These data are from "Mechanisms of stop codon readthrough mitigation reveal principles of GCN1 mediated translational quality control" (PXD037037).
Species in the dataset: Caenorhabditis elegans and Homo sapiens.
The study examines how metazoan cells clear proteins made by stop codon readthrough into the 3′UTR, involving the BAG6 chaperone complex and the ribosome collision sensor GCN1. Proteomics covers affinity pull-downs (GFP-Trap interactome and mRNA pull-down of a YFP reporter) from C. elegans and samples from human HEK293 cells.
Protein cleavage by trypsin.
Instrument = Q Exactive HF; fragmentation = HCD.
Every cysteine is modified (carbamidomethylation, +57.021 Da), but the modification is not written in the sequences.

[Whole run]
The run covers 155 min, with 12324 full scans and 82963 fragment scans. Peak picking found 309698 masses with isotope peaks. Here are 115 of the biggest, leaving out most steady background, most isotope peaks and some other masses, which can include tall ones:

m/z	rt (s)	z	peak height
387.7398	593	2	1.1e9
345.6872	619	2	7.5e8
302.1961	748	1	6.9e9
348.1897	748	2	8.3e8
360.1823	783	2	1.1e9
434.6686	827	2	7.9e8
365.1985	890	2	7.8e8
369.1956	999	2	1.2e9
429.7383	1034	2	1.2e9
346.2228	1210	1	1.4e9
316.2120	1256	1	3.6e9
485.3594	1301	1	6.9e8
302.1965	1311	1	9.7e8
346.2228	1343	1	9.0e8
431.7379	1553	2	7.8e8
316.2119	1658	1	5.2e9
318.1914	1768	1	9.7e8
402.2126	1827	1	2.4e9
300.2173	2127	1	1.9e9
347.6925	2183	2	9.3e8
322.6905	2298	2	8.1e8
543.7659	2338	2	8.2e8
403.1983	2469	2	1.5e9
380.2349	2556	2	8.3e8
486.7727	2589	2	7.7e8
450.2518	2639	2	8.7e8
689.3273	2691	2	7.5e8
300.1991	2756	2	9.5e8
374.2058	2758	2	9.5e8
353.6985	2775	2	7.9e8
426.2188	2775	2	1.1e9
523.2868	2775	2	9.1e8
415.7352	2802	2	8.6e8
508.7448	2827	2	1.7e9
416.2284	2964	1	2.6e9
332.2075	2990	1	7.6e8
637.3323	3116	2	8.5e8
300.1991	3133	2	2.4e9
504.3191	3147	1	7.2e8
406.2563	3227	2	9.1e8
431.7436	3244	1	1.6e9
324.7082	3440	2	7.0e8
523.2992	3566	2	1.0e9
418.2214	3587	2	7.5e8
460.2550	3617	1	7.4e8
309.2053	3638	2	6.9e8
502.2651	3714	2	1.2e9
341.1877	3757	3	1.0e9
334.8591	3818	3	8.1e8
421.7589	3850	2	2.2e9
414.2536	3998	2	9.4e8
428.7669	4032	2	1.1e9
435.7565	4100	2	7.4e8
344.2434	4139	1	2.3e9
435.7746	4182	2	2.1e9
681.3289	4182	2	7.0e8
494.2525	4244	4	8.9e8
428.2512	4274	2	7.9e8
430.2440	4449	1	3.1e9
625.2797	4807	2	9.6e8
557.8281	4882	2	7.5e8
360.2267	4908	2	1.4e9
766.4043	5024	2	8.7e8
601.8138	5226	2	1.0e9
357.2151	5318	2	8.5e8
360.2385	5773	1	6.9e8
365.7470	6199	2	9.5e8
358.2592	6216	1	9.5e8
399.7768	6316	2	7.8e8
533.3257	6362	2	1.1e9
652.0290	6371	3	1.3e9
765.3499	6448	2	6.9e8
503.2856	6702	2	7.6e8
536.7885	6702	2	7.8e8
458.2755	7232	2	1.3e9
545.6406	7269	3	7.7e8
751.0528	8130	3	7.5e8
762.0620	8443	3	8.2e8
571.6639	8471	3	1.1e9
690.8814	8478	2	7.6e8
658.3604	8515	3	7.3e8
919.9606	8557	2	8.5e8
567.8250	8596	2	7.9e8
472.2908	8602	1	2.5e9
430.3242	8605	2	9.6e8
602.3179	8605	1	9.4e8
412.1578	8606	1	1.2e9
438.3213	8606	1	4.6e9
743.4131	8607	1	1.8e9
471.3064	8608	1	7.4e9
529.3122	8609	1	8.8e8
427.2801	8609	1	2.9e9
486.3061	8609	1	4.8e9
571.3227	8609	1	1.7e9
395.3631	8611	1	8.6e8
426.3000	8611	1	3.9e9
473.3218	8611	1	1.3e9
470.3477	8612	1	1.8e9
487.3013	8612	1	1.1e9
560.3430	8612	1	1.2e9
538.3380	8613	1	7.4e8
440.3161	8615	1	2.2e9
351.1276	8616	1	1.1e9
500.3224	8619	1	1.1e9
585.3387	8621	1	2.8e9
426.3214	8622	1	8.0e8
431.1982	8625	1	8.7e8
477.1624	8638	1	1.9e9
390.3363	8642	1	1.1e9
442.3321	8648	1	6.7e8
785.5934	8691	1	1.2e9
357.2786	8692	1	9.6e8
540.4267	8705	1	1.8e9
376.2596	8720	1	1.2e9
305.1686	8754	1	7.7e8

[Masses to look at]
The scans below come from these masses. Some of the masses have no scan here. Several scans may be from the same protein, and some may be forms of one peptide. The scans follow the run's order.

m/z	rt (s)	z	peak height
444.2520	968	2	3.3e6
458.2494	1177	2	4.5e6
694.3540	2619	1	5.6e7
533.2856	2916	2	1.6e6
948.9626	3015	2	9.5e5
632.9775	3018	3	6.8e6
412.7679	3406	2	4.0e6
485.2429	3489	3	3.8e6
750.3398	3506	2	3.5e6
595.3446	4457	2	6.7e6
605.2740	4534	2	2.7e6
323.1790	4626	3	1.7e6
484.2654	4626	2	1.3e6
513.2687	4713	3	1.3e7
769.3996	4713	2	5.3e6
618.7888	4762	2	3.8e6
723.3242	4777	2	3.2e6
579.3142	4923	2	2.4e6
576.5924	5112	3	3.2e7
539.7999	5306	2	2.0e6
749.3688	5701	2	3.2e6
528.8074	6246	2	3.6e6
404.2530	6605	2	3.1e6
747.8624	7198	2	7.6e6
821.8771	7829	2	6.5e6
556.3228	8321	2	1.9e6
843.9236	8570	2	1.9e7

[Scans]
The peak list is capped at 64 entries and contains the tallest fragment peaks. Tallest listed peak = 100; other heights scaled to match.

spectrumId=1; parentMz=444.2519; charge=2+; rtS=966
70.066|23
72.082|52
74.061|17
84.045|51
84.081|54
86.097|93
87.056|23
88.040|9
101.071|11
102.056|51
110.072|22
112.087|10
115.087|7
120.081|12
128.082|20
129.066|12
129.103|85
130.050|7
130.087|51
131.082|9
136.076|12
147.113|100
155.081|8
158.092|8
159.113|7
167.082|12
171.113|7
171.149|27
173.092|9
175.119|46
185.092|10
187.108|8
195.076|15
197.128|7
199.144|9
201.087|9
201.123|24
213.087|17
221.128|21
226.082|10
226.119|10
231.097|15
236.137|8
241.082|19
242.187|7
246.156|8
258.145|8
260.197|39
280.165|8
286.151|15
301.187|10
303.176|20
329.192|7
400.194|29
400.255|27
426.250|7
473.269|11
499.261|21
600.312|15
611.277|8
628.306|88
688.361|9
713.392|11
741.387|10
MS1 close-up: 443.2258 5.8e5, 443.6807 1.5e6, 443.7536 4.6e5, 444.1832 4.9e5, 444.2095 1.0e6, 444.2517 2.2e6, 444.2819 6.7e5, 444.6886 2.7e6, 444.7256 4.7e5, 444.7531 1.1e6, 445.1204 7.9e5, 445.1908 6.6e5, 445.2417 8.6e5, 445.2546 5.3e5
Peak assignments: 147.113 is y1, 260.197 is y2, 130.050 is b1, 286.151 is b2, 400.194 is b3, 499.261 is b4, 628.306 is b5, 741.387 is b6, 129.103 is y1-18, 130.087 is y1-17, 242.187 is y2-18, 611.277 is b5-17, 102.056 is a1, 600.312 is a5, 713.392 is a6, 72.082 is Imm-V, 84.045 is Imm-E-18, 84.081 is Imm-K-17, 86.097 is Imm-L/I, 87.056 is Imm-N, 112.087 is Imm-R-17
Rank 1: [Acetyl]-SRNVEIK (prob. 0.95)

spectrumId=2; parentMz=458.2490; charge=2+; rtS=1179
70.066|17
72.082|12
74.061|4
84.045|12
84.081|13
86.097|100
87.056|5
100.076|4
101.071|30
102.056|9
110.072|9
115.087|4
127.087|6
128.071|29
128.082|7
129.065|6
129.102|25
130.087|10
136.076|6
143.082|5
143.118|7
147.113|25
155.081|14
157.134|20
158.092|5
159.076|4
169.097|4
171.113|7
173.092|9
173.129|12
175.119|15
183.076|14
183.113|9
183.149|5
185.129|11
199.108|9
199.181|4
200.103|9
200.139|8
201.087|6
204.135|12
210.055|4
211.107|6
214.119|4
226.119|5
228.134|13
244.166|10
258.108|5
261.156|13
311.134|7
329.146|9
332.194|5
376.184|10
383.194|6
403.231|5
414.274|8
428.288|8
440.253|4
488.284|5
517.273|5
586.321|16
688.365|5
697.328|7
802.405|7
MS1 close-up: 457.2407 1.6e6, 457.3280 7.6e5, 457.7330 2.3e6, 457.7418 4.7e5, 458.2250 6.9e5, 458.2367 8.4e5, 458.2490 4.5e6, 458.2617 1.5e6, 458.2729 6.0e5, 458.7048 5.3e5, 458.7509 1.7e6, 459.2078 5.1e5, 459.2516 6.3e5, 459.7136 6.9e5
Peak assignments: 147.113 is y1, 261.156 is y2, 332.194 is y3, 403.231 is y4, 802.405 is y9, 185.129 is b2, 129.102 is y1-18, 130.087 is y1-17, 157.134 is a2, 214.119 is internal AAA, 258.108 is internal ADA, 329.146 is internal ADAA, 84.081 is Imm-K-17, 86.097 is Imm-L/I, 87.056 is Imm-N
Rank 1: IADAAAAANK (prob. 0.95)

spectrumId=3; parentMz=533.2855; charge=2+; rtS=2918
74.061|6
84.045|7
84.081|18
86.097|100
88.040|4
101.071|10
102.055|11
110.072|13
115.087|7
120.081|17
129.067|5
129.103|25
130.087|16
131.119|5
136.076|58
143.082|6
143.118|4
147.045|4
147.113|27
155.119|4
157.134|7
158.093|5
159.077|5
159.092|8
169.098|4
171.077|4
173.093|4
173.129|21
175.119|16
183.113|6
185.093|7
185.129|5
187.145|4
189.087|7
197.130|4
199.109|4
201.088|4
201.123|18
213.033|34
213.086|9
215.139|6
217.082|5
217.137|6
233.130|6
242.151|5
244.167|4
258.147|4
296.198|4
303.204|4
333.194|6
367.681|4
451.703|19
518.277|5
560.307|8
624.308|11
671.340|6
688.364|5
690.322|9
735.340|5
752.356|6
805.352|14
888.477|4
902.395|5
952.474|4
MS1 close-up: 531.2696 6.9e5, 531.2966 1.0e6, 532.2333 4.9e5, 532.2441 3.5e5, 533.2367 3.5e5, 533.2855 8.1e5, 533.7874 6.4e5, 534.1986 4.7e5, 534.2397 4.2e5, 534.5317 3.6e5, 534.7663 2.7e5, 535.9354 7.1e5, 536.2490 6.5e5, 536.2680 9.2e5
Peak assignments: 147.113 is y1, 303.204 is y3, 624.308 is y6, 752.356 is y7, 952.474 is y9, 201.123 is b2, 129.103 is y1-18, 130.087 is y1-17, 560.307 is y6-64, 688.364 is y7-64, 735.340 is y7-17, 367.681 is y7-18(2+), 888.477 is y9-64, 183.113 is b2-18, 296.198 is b3-18, 173.129 is a2, 84.045 is Imm-Q-17, 84.081 is Imm-K-17, 86.097 is Imm-L/I, 101.071 is Imm-Q
Rank 1: LSLQSSM[Oxidation]GVK (prob. 0.99)

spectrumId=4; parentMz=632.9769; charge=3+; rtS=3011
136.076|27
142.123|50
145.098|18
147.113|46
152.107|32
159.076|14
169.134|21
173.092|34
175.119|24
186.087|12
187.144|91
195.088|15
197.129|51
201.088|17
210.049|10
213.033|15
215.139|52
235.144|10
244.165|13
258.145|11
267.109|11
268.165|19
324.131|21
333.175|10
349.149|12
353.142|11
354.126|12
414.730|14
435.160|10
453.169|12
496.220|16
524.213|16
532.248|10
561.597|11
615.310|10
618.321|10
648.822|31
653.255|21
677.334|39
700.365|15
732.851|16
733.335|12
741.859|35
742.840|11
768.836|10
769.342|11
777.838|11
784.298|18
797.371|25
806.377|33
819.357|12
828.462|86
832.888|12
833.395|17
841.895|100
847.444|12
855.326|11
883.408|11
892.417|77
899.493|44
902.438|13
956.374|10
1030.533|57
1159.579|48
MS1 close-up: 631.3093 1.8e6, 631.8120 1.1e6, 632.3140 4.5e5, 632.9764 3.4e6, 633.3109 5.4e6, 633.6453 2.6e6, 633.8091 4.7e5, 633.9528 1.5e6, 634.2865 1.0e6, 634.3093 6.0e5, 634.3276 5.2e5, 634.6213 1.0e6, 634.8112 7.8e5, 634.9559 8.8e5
Peak assignments: 147.113 is y1, 333.175 is y3, 618.321 is y5, 828.462 is y7, 414.730 is y7(2+), 899.493 is y8, 1030.533 is y9, 1159.579 is y10, 648.822 is y11(2+), 677.334 is y12(2+), 741.859 is y13(2+), 806.377 is y14(2+), 841.895 is y15(2+), 561.597 is y15(3+), 892.417 is y16(2+), 215.139 is b2, 258.145 is y2-18, 732.851 is y13-18(2+), 733.335 is y13-17(2+), 797.371 is y14-18(2+), 832.888 is y15-18(2+), 883.408 is y16-18(2+), 197.129 is b2-18, 268.165 is b3-18, 187.144 is a2, 145.098 is internal TA-28, 173.092 is internal TA, 195.088 is internal GH, 201.088 is internal AE, 267.109 is internal HE, 324.131 is internal EGH, 833.395 is y15-18(2+) iso1
Rank 1: LTAEEGHEMAPLREGEK (prob. 0.99)

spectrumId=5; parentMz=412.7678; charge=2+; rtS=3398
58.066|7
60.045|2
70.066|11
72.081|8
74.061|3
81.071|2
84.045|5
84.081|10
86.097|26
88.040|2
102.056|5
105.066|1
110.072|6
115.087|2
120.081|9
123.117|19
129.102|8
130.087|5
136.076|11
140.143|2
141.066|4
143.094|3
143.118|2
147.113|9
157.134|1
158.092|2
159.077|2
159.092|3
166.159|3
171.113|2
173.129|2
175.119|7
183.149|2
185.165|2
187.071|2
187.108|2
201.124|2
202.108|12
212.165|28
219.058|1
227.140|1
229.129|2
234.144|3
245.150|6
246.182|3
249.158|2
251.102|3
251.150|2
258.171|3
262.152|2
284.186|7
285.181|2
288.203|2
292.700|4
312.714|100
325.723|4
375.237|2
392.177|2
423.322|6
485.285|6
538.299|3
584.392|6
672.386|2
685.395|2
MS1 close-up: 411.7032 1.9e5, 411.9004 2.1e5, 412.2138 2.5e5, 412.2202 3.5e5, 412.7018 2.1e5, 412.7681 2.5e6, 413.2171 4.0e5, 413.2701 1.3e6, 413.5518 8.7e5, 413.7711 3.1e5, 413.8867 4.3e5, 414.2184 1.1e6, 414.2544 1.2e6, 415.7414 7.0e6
Peak assignments: none
Rank 1: not identified

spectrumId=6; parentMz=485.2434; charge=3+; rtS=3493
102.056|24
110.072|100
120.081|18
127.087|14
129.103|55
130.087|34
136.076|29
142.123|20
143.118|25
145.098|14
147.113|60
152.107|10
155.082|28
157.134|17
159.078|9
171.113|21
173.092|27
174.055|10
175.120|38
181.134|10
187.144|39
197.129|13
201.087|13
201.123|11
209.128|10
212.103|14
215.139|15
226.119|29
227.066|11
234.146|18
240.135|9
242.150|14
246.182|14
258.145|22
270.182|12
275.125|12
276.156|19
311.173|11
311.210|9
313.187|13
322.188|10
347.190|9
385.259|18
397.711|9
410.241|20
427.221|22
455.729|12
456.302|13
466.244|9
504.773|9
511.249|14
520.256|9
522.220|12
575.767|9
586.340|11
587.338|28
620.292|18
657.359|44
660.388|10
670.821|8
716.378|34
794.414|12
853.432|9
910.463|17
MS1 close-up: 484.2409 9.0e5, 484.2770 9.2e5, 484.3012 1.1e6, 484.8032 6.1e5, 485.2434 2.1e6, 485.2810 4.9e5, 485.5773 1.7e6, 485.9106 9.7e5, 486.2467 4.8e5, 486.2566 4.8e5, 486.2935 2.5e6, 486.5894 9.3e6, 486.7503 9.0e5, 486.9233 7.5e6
Against scan 4, this peptide measures about 443.20 Da lighter. Shared peaks include scan 4's b2. Shifted by that mass: scan 4's y5 to 175.120 (y1 here), y7 to 385.259 (y3 here), y8 to 456.302 (y4 here), y9 to 587.338 (y5 here), y10 to 716.378 (y6 here).
Peak assignments: 175.120 is y1, 385.259 is y3, 456.302 is y4, 587.338 is y5, 716.378 is y6, 853.432 is y7, 427.221 is y7(2+), 910.463 is y8, 455.729 is y8(2+), 520.256 is y9(2+), 620.292 is y11(2+), 670.821 is y12(2+), 215.139 is b2, 511.249 is y9-18(2+), 575.767 is y10-18(2+), 197.129 is b2-18, 187.144 is a2, 102.056 is Imm-E, 110.072 is Imm-H
Rank 1: LTAEEGHEMAPLR (prob. 0.99)

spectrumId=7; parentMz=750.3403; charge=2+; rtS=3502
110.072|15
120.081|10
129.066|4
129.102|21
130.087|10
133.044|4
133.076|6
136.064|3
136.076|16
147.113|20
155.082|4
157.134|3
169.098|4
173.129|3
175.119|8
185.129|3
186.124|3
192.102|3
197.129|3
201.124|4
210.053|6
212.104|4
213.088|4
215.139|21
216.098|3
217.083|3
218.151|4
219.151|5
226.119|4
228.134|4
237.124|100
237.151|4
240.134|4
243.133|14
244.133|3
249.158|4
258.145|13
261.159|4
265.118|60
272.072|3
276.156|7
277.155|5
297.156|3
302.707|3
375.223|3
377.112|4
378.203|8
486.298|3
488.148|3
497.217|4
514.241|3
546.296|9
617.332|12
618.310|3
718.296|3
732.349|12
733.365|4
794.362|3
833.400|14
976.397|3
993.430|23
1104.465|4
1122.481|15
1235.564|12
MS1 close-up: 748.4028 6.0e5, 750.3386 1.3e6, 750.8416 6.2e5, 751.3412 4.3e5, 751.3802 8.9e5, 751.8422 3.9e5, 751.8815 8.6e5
Peak assignments: 147.113 is y1, 276.156 is y2, 375.223 is y3, 546.296 is y5, 617.332 is y6, 732.349 is y7, 833.400 is y8, 993.430 is y9, 497.217 is y9(2+), 1122.481 is y10, 1235.564 is y11, 265.118 is b2, 378.203 is b3, 129.102 is y1-18, 130.087 is y1-17, 258.145 is y2-18, 976.397 is y9-17, 1104.465 is y10-18, 237.124 is a2, 129.066 is internal AG, 215.139 is internal LE-28, 217.083 is internal TD, 243.133 is internal LE, 249.158 is internal YL-28, 277.155 is internal YL, 377.112 is internal CTD, 133.044 is Imm-C(cam), 136.076 is Imm-Y
Rank 1: TYLECTDAGNVEK (prob. 0.99)

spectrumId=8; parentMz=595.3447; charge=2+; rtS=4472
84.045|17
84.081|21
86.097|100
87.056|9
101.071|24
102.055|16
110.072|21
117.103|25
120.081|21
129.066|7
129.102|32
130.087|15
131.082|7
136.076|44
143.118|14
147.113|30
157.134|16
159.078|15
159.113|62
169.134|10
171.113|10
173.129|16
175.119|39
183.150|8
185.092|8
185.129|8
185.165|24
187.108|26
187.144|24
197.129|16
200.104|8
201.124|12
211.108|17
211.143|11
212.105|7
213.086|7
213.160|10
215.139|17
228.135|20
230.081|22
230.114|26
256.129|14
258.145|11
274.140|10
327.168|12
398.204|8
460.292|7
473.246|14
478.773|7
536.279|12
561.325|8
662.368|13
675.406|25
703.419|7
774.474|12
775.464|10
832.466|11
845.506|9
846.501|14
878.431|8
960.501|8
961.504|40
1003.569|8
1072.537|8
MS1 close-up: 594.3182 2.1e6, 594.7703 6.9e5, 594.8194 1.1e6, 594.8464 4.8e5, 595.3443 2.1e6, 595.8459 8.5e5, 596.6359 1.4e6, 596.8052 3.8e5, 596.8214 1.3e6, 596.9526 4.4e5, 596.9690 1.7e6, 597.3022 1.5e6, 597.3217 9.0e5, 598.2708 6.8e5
Peak assignments: 147.113 is y1, 675.406 is y7, 774.474 is y8, 845.506 is y9, 187.108 is b2, 274.140 is b3, 129.102 is y1-18, 130.087 is y1-17, 256.129 is b3-18, 327.168 is b4-18, 398.204 is b5-18, 159.113 is a2, 212.105 is internal SAA-18, 228.135 is internal AVG, 230.114 is internal SAA, 258.145 is internal VSA, 84.081 is Imm-K-17, 86.097 is Imm-L/I
Rank 1: SVSAAVGGTVTIK (prob. 0.99)

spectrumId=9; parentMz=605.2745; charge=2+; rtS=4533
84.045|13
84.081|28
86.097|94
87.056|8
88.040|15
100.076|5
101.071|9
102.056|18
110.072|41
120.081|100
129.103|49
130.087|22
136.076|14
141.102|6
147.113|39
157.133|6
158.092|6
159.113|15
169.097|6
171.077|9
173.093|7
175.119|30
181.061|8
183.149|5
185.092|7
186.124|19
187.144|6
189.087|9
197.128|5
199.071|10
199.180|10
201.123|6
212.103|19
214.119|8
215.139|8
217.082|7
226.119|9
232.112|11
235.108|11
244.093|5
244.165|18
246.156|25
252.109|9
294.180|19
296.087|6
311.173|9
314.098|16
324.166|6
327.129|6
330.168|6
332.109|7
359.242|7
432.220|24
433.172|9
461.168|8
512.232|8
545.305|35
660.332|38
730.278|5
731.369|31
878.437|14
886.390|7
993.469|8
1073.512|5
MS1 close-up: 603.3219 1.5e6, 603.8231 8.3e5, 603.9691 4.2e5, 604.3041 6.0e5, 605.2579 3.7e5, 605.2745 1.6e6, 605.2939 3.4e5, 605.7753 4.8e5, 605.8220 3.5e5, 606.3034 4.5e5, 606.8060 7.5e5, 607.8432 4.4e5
Peak assignments: 175.119 is y1, 246.156 is y2, 432.220 is y4, 545.305 is y5, 660.332 is y6, 731.369 is y7, 878.437 is y8, 993.469 is y9, 217.082 is b2, 332.109 is b3, 158.092 is y1-17, 199.071 is b2-18, 314.098 is b3-18, 461.168 is b4-18, 102.056 is a1, 189.087 is a2, 84.045 is Imm-E-18, 86.097 is Imm-L/I, 88.040 is Imm-D, 120.081 is Imm-F
Rank 1: ESDFADLGEAR (prob. 0.99)

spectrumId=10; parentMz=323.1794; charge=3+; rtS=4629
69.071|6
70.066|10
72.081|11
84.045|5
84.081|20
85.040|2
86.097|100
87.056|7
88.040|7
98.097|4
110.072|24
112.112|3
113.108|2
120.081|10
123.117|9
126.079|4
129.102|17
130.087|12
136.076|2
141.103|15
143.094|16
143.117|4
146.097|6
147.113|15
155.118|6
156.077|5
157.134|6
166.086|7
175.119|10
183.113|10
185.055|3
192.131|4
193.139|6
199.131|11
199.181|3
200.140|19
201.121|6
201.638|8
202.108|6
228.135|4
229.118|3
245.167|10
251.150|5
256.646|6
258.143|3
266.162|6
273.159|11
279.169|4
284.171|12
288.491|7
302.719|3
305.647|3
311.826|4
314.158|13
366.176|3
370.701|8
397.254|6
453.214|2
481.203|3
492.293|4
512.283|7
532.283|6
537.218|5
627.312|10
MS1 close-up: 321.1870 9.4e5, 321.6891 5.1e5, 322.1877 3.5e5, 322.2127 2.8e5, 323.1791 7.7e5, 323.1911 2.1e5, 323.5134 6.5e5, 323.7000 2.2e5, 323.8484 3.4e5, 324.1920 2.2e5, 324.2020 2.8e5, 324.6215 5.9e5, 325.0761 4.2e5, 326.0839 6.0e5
Peak assignments: 147.113 is y1, 284.171 is y2, 397.254 is y3, 199.131 is y3(2+), 512.283 is y4, 256.646 is y4(2+), 627.312 is y5, 314.158 is y5(2+), 370.701 is y6(2+), 228.135 is b2, 129.102 is y1-18, 130.087 is y1-17, 266.162 is y2-18, 305.647 is y5-17(2+), 87.056 is a1, 200.140 is a2, 229.118 is internal LD, 251.150 is internal LH, 366.176 is internal DLH, 481.203 is internal DDLH, 84.081 is Imm-K-17, 86.097 is Imm-L/I, 88.040 is Imm-D, 110.072 is Imm-H
Rank 1: NILDDLHK (prob. 0.99)

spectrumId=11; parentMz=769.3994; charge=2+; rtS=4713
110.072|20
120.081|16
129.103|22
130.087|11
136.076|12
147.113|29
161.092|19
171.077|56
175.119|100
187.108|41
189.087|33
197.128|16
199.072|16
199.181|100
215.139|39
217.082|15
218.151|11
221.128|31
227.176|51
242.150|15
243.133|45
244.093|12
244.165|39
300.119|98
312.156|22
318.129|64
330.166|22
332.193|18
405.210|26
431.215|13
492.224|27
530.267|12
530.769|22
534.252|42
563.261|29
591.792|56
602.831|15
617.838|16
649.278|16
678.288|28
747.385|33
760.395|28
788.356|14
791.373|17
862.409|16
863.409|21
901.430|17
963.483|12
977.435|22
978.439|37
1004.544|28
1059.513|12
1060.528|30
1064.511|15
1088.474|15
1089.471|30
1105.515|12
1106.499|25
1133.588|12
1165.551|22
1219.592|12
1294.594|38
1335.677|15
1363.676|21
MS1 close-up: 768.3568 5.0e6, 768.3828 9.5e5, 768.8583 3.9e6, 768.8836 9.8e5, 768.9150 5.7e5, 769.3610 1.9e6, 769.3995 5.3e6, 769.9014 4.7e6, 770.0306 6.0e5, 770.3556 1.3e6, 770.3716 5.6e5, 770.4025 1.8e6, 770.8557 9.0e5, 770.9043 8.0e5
Peak assignments: 175.119 is y1, 405.210 is y3, 534.252 is y4, 649.278 is y5, 591.792 is y9(2+), 227.176 is b2, 1004.544 is b8, 1133.588 is b9, 1363.676 is b11, 788.356 is y6-17, 901.430 is y7-17, 1064.511 is y8-17, 1165.551 is y9-17, 1294.594 is y10-17, 199.181 is a2, 1335.677 is a11, 760.395 is parent-18(2+), 136.076 is Imm-Y
Rank 1: LIETYIRDETER (prob. 0.99)
Likely co-fragmented peptide: TSEIQDALDACNAK (2+, m/z 768.36): 147.113 is y1, 189.087 is b2, 218.151 is y2, 318.129 is b3, 332.193 is y3, 431.215 is b4, 492.224 is y4, 563.261 is y5, 678.288 is y6, 791.373 is y7, 862.409 is y8, 977.435 is y9

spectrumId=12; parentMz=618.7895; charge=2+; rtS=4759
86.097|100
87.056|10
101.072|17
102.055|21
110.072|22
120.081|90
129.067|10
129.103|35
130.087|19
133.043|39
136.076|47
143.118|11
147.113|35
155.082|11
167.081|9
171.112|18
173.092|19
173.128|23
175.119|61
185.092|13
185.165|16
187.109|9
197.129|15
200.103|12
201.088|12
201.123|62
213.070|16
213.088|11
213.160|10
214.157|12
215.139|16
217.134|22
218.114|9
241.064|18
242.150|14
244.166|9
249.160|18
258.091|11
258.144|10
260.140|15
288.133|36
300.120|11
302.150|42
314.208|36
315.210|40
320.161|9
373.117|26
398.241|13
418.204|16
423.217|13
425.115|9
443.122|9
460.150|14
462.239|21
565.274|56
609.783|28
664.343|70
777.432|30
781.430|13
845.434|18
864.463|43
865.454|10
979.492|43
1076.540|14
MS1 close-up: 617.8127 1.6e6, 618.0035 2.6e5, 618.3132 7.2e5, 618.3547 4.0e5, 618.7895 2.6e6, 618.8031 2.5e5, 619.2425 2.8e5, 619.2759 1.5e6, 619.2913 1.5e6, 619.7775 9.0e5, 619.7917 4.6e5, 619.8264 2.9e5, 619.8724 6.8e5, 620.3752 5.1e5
Peak assignments: 175.119 is y1, 418.204 is y3, 565.274 is y4, 664.343 is y5, 777.432 is y6, 864.463 is y7, 979.492 is y8, 1076.540 is y9, 258.091 is b2, 373.117 is b3, 460.150 is b4, 133.043 is a1, 609.783 is parent-18(2+), 173.128 is internal SL-28, 185.092 is internal PD-28, 185.165 is internal LV-28, 201.123 is internal SL, 213.088 is internal PD, 213.160 is internal LV, 300.120 is internal PDS, 86.097 is Imm-L/I, 87.056 is Imm-N, 102.055 is Imm-E, 120.081 is Imm-F
Rank 1: CPDSLVFNER (prob. 0.99)

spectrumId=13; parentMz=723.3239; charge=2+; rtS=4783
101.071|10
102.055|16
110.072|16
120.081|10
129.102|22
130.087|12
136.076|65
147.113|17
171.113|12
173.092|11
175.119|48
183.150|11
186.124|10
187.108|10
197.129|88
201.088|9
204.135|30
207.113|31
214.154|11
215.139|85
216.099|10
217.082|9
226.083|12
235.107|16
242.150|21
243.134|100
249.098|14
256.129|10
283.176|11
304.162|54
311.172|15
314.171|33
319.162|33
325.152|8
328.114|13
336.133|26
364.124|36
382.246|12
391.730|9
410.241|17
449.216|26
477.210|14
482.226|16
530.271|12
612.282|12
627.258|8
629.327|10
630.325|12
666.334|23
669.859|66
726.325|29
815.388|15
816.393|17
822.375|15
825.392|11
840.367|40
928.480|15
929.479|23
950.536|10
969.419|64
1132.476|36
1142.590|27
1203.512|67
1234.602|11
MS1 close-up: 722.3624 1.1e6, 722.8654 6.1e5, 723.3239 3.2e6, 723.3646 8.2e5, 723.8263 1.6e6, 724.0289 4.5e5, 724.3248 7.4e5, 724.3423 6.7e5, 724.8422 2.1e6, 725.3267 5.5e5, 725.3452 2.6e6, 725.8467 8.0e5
Peak assignments: 175.119 is y1, 530.271 is y5, 822.375 is y7, 249.098 is b2, 364.124 is b3, 477.210 is b4, 336.133 is a3, 449.216 is a4, 101.071 is Imm-Q, 102.055 is Imm-E, 110.072 is Imm-H, 120.081 is Imm-F, 136.076 is Imm-Y
Rank 1: [Gln->pyro-Glu]-QHDIFYESPNGR (prob. 0.90)

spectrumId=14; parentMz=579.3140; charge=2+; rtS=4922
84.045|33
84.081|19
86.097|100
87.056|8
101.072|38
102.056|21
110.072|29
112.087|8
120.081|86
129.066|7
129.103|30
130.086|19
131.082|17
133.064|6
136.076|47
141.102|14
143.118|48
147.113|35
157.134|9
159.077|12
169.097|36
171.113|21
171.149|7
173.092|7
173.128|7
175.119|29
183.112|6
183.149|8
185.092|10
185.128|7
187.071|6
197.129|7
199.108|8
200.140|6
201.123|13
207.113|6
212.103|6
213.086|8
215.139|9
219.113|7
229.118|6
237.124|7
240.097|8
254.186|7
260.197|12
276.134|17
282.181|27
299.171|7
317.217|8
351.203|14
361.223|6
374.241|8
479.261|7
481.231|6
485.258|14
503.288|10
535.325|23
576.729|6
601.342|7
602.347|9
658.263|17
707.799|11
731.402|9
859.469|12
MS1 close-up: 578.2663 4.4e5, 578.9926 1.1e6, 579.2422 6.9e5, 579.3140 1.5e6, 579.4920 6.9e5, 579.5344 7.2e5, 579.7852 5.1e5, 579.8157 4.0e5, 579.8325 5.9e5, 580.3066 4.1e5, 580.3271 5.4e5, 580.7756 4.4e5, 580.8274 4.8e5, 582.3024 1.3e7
Peak assignments: 147.113 is y1, 260.197 is y2, 374.241 is y3, 503.288 is y4, 602.347 is y5, 731.402 is y6, 171.113 is b2, 299.171 is b3, 129.103 is y1-18, 130.086 is y1-17, 485.258 is y8-18(2+), 143.118 is a2, 84.045 is Imm-E-18, 84.081 is Imm-K-17, 86.097 is Imm-L/I, 87.056 is Imm-N, 101.072 is Imm-Q, 102.056 is Imm-E
Rank 1: GLQQEVENLK (prob. 0.99)

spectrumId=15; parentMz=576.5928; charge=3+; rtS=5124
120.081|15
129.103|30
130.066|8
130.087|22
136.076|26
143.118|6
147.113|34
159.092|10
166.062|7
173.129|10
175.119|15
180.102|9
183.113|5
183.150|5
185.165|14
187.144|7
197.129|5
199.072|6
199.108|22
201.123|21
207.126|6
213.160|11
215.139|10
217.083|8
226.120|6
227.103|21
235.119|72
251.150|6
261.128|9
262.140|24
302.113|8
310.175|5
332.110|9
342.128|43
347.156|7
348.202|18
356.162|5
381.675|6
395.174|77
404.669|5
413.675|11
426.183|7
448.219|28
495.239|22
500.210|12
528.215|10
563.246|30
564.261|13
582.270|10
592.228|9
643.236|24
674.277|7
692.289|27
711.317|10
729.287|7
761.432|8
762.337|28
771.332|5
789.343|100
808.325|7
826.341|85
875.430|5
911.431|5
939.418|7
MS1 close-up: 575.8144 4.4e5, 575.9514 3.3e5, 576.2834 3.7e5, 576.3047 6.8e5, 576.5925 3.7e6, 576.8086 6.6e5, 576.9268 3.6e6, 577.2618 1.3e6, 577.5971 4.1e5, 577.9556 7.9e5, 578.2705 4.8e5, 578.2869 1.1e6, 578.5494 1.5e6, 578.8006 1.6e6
Peak assignments: none
Rank 1: none found

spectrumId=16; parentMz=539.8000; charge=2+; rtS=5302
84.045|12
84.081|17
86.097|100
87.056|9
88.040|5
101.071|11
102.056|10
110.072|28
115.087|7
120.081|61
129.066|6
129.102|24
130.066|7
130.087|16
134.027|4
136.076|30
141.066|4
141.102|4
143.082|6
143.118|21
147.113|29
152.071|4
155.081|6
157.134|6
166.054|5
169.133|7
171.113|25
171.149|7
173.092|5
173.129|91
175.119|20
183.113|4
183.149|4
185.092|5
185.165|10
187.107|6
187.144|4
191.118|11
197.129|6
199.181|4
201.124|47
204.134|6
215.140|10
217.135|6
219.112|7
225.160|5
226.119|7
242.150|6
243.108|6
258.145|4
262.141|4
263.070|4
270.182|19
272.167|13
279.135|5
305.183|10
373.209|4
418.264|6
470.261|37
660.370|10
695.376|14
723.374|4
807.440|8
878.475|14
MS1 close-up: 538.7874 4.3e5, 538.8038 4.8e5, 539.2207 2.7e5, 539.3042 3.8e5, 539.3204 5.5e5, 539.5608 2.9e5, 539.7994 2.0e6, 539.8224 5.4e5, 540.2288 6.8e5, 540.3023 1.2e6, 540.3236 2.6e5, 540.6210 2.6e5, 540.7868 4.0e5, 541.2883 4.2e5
Peak assignments: 147.113 is y1, 204.134 is y2, 305.183 is y3, 418.264 is y4, 660.370 is y6, 807.440 is y7, 878.475 is y8, 201.124 is b2, 129.102 is y1-18, 130.087 is y1-17, 187.107 is y2-17, 183.113 is b2-18, 173.129 is a2, 187.144 is internal LT-28, 191.118 is internal AF-28, 197.129 is internal LT-18, 215.140 is internal LT, 219.112 is internal AF, 242.150 is internal QL, 243.108 is internal NQ, 84.045 is Imm-Q-17, 84.081 is Imm-K-17, 86.097 is Imm-L/I, 87.056 is Imm-N, 101.071 is Imm-Q, 120.081 is Imm-F
Rank 1: SLAFNQLTGK (prob. 0.99)

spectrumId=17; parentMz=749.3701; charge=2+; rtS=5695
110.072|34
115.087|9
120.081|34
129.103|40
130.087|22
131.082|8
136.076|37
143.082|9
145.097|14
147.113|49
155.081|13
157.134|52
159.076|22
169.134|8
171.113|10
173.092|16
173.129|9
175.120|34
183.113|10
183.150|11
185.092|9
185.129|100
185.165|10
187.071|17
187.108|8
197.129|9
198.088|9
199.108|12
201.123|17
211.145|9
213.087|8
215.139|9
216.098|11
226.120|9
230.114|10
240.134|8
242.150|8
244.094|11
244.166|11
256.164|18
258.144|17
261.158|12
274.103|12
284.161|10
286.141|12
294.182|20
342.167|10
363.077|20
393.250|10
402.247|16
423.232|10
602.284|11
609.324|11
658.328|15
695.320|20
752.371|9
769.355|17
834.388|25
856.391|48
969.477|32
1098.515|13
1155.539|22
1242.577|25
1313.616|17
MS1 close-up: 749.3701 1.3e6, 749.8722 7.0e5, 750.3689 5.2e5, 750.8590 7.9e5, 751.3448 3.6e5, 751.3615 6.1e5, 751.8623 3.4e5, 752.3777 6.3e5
Peak assignments: 147.113 is y1, 294.182 is y2, 393.250 is y3, 609.324 is y5, 769.355 is y6, 856.391 is y7, 969.477 is y8, 1098.515 is y9, 1155.539 is y10, 1242.577 is y11, 1313.616 is y12, 185.129 is b2, 256.164 is b3, 129.103 is y1-18, 130.087 is y1-17, 157.134 is a2, 115.087 is internal AA-28, 131.082 is internal AS-28, 143.082 is internal AA, 159.076 is internal AS, 173.129 is internal LS-28, 183.113 is internal LS-18, 187.071 is internal GE, 198.088 is internal ASG-18, 201.123 is internal LS, 216.098 is internal ASG, 230.114 is internal AAS, 274.103 is internal SGE, 120.081 is Imm-F
Rank 1: LAASGELSCSEVFK (prob. 0.99)

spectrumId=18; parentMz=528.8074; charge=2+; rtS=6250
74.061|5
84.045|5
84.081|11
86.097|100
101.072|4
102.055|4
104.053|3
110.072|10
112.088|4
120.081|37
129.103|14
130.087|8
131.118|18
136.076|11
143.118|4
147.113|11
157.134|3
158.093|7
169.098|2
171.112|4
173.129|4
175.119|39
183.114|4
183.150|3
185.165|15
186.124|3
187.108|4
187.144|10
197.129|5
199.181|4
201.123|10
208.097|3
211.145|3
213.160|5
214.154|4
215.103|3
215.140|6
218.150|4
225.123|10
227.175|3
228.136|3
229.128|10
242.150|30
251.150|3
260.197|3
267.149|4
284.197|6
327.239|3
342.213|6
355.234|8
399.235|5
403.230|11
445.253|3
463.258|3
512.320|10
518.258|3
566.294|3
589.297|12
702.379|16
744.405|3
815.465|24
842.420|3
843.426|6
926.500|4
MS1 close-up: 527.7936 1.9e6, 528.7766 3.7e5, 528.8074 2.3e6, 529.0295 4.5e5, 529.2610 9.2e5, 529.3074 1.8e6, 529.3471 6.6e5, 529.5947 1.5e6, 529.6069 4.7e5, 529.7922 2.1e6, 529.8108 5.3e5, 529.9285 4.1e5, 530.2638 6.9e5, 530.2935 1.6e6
Peak assignments: 175.119 is y1, 403.230 is y3, 518.258 is y4, 589.297 is y5, 702.379 is y6, 815.465 is y7, 242.150 is b2, 355.234 is b3, 158.093 is y1-17, 926.500 is y8-17, 463.258 is y8-18(2+), 225.123 is b2-17, 214.154 is a2, 327.239 is a3, 187.108 is internal DV-28, 199.181 is internal LL-28, 215.103 is internal DV, 227.175 is internal LL, 84.045 is Imm-E-18, 86.097 is Imm-L/I, 101.072 is Imm-Q, 102.055 is Imm-E, 112.088 is Imm-R-17
Rank 1: LQLLADVER (prob. 0.95)

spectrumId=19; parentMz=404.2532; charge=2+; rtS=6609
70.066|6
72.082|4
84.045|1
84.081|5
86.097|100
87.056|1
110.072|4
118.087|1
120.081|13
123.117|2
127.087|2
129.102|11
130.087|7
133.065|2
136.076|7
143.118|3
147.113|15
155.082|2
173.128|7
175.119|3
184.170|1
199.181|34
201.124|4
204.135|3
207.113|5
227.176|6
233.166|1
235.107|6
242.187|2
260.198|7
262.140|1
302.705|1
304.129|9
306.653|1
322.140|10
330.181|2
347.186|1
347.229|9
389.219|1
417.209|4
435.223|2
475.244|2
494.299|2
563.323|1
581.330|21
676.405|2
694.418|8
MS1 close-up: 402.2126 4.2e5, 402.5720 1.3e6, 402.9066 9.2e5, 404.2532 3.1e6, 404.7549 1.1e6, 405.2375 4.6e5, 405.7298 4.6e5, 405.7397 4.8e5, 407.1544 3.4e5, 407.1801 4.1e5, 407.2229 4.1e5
Peak assignments: 147.113 is y1, 260.198 is y2, 347.229 is y3, 494.299 is y4, 581.330 is y5, 694.418 is y6, 227.176 is b2, 129.102 is y1-18, 130.087 is y1-17, 242.187 is y2-18, 563.323 is y5-18, 676.405 is y6-18, 199.181 is a2, 173.128 is internal LS-28, 201.124 is internal LS, 207.113 is internal SF-28, 235.107 is internal SF, 304.129 is internal SFS-18, 322.140 is internal SFS, 435.223 is internal LSFS, 84.081 is Imm-K-17, 86.097 is Imm-L/I, 120.081 is Imm-F
Rank 1: LLSFSLK (prob. 0.50); alternatively IISFSIK (prob. 0.50)
Leucine and isoleucine cannot be told apart here.

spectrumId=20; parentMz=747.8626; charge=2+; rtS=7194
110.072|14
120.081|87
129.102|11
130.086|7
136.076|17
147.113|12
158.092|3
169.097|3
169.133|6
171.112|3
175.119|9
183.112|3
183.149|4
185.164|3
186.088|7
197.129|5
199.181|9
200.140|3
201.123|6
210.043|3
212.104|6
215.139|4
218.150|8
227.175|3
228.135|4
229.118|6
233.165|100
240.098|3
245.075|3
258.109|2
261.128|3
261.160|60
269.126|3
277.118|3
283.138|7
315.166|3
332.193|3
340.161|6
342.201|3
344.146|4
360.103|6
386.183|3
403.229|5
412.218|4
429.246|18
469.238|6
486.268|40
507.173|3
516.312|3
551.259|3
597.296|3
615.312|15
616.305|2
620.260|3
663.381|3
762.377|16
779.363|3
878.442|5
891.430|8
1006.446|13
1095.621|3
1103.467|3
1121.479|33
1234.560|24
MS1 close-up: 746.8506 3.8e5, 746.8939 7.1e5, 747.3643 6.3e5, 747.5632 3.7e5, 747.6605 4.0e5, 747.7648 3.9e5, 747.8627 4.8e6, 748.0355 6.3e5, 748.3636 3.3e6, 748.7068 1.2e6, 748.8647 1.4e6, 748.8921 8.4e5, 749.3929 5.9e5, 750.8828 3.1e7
Peak assignments: 147.113 is y1, 218.150 is y2, 332.193 is y3, 429.246 is y4, 486.268 is y5, 615.312 is y6, 762.377 is y7, 891.430 is y8, 1006.446 is y9, 1121.479 is y10, 1234.560 is y11, 261.160 is b2, 129.102 is y1-18, 130.086 is y1-17, 200.140 is y2-18, 201.123 is y2-17, 315.166 is y3-17, 412.218 is y4-17, 469.238 is y5-17, 597.296 is y6-18, 1103.467 is y10-18, 233.165 is a2, 158.092 is internal NA-28, 186.088 is internal NA, 199.181 is internal LI-28, 212.104 is internal PN, 227.175 is internal LI, 229.118 is internal ID, 245.075 is internal DE, 269.126 is internal GPN, 277.118 is internal EF, 283.138 is internal PNA, 340.161 is internal GPNA, 342.201 is internal LID, 344.146 is internal IDD, 360.103 is internal DDE, 507.173 is internal DDEF, 120.081 is Imm-F
Rank 1: FLIDDEFEGPNAK (prob. 0.99)

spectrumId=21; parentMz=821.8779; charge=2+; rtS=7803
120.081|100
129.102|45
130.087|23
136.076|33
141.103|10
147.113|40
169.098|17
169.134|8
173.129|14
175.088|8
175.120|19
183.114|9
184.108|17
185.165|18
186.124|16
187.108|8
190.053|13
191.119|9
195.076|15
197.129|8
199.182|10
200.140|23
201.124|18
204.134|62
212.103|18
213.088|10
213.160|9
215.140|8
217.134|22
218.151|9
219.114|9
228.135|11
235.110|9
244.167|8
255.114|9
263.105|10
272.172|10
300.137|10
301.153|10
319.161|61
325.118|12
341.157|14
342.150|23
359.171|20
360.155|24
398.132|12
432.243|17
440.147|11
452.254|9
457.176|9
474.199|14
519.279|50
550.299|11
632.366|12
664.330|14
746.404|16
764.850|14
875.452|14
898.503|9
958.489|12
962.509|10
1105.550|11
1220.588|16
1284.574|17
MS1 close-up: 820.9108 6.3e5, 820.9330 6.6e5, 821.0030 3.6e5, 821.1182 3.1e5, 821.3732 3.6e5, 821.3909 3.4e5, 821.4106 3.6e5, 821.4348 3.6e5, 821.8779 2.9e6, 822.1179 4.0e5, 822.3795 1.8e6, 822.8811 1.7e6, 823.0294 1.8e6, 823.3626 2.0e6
Peak assignments: 147.113 is y1, 204.134 is y2, 319.161 is y3, 432.243 is y4, 519.279 is y5, 632.366 is y6, 746.404 is y7, 875.452 is y8, 1284.574 is y11, 764.850 is y13(2+), 212.103 is b2, 359.171 is b3, 474.199 is b4, 129.102 is y1-18, 130.087 is y1-17, 186.124 is y2-18, 187.108 is y2-17, 301.153 is y3-18, 958.489 is y9-64, 1105.550 is y10-64, 195.076 is b2-17, 341.157 is b3-18, 457.176 is b4-17, 184.108 is a2, 173.129 is internal IS-28, 183.114 is internal IS-18, 200.140 is internal NI-28, 201.124 is internal IS, 228.135 is internal NI, 235.110 is internal FD-28, 263.105 is internal FD, 360.155 is internal PFD, 120.081 is Imm-F
Rank 1: NPFDFM[Oxidation]ENISIDGK (prob. 0.99)

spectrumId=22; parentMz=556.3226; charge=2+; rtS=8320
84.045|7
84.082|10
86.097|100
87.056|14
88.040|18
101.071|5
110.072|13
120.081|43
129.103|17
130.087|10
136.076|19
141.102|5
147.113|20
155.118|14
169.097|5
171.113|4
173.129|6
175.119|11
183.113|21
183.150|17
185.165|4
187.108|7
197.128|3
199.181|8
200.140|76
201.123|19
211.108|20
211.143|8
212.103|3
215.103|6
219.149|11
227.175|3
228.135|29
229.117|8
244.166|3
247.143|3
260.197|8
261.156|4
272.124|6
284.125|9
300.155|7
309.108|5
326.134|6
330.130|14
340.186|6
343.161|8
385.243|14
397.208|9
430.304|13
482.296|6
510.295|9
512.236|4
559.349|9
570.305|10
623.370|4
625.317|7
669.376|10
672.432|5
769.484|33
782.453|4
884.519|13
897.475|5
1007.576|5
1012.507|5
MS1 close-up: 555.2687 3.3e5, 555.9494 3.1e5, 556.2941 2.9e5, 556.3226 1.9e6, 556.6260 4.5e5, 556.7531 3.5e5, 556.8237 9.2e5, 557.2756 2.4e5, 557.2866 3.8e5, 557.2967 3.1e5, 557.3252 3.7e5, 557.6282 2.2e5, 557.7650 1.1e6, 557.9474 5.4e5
Peak assignments: 147.113 is y1, 260.197 is y2, 430.304 is y4, 559.349 is y5, 672.432 is y6, 769.484 is y7, 385.243 is y7(2+), 884.519 is y8, 228.135 is b2, 343.161 is b3, 129.103 is y1-18, 130.087 is y1-17, 211.108 is b2-17, 326.134 is b3-17, 87.056 is a1, 200.140 is a2, 171.113 is internal GL, 183.150 is internal PI-28, 199.181 is internal LL-28, 201.123 is internal LD-28, 211.143 is internal PI, 227.175 is internal LL, 229.117 is internal LD, 300.155 is internal IEG, 340.186 is internal PIE, 397.208 is internal PIEG, 510.295 is internal PIEGL, 84.045 is Imm-E-18, 84.082 is Imm-K-17, 86.097 is Imm-L/I, 88.040 is Imm-D
Rank 1: NLDPIEGLLK (prob. 0.98)

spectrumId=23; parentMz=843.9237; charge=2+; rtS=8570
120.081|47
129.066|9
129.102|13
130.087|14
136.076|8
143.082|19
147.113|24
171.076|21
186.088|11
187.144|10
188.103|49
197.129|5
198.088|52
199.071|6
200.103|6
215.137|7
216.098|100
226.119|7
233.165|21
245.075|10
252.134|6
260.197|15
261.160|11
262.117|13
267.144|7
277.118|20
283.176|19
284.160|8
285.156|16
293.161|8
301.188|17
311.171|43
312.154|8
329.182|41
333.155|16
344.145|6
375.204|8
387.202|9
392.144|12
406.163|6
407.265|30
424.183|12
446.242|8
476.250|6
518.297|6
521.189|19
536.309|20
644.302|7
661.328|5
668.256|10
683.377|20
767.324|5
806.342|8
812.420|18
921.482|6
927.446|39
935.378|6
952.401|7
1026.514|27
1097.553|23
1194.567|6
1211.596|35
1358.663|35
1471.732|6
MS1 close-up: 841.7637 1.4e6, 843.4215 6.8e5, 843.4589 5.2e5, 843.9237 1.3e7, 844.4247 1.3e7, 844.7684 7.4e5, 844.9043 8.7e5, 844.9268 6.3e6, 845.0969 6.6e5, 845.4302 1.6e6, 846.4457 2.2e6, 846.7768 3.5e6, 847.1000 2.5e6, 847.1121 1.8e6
Peak assignments: 147.113 is y1, 260.197 is y2, 407.265 is y3, 536.309 is y4, 683.377 is y5, 812.420 is y6, 927.446 is y7, 1026.514 is y8, 1097.553 is y9, 1211.596 is y10, 1358.663 is y11, 216.098 is b2, 329.182 is b3, 476.250 is b4, 661.328 is b6, 129.102 is y1-18, 130.087 is y1-17, 518.297 is y4-18, 1194.567 is y10-17, 198.088 is b2-18, 199.071 is b2-17, 311.171 is b3-18, 312.154 is b3-17, 644.302 is b6-17, 188.103 is a2, 301.188 is a3, 186.088 is internal NA, 187.144 is internal TL-28, 197.129 is internal TL-18, 215.137 is internal TL, 233.165 is internal LF-28, 245.075 is internal DE, 261.160 is internal LF, 262.117 is internal FN, 277.118 is internal EF, 285.156 is internal NAV, 333.155 is internal FNA, 344.145 is internal VDE, 375.204 is internal LFN, 392.144 is internal DEF, 406.163 is internal EFE, 446.242 is internal LFNA, 521.189 is internal DEFE, 120.081 is Imm-F
Rank 1: NTLFNAVDEFEFIK (prob. 0.99)

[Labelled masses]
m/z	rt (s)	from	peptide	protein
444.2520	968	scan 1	[Acetyl]-SRNVEIK	CYTH domain-containing protein (Q20034)
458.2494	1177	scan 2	IADAAAAANK	mat-1
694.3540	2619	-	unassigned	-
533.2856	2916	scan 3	LSLQSSM[Oxidation]GVK	CYTH domain-containing protein (Q20034)
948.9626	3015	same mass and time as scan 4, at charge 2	LTAEEGHEMAPLREGEK	C38C10.2
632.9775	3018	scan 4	LTAEEGHEMAPLREGEK	C38C10.2
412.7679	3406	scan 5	unassigned	-
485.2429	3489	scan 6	LTAEEGHEMAPLR	C38C10.2
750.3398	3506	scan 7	TYLECTDAGNVEK	cbd-1
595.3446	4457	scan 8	SVSAAVGGTVTIK	-
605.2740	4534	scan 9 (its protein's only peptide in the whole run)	ESDFADLGEAR	C25F9.11 (rests on one peptide)
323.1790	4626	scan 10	NILDDLHK	mat-1
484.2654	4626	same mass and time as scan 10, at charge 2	NILDDLHK	mat-1
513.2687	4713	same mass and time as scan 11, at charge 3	LIETYIRDETER	rnr-2
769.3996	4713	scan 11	LIETYIRDETER	rnr-2
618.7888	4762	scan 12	CPDSLVFNER	cbd-1
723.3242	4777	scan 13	[Gln->pyro-Glu]-QHDIFYESPNGR	CYTH domain-containing protein (Q20034)
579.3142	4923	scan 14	GLQQEVENLK	spdl-1
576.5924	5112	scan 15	unassigned	-
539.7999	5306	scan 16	SLAFNQLTGK	cbd-1
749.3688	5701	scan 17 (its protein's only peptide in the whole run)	LAASGELSCSEVFK	efhd-1 (rests on one peptide)
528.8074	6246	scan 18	LQLLADVER	spdl-1
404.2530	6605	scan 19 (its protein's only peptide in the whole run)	LLSFSLK (I or L uncertain)	TMCO4 (or a close relative) (rests on one peptide)
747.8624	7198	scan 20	FLIDDEFEGPNAK	cbd-1
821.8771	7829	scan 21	NPFDFM[Oxidation]ENISIDGK	rnr-2
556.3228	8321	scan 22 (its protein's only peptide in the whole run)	NLDPIEGLLK	vps-33.1 (rests on one peptide)
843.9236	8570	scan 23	NTLFNAVDEFEFIK	rnr-2

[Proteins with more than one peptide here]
- Scans 1, 3 and 13: 3 peptides of CYTH domain-containing protein (CELE_F35D11.4, Q20034). These scans cover residues 2-8, 34-45 and 92-101 of its 174 residues.
- Scans 2 and 10: 2 peptides of Cell division cycle protein 27 homolog (mat-1, Q9N593). These scans cover residues 365-374 and 514-521 of its 788 residues.
- Scans 4 and 6: 2 peptides of Uncharacterized transporter slc-17.2 (C38C10.2, Q03567). These scans cover residues 471-487 of its 493 residues.
- Scans 7, 12, 16 and 20: 4 peptides of Chitin-binding domain protein cbd-1 (cbd-1, O45599). These scans cover residues 128-137, 480-492, 1046-1058 and 1216-1225 of its 1319 residues.
- Scans 11, 21 and 23: 3 peptides of Ribonucleoside-diphosphate reductase small chain (rnr-2, P42170). These scans cover residues 171-196 and 337-350 of its 381 residues.
- Scans 14 and 18: 2 peptides of Spindly-like protein spdl-1 (spdl-1, Q17695). These scans cover residues 8-16 and 334-343 of its 479 residues.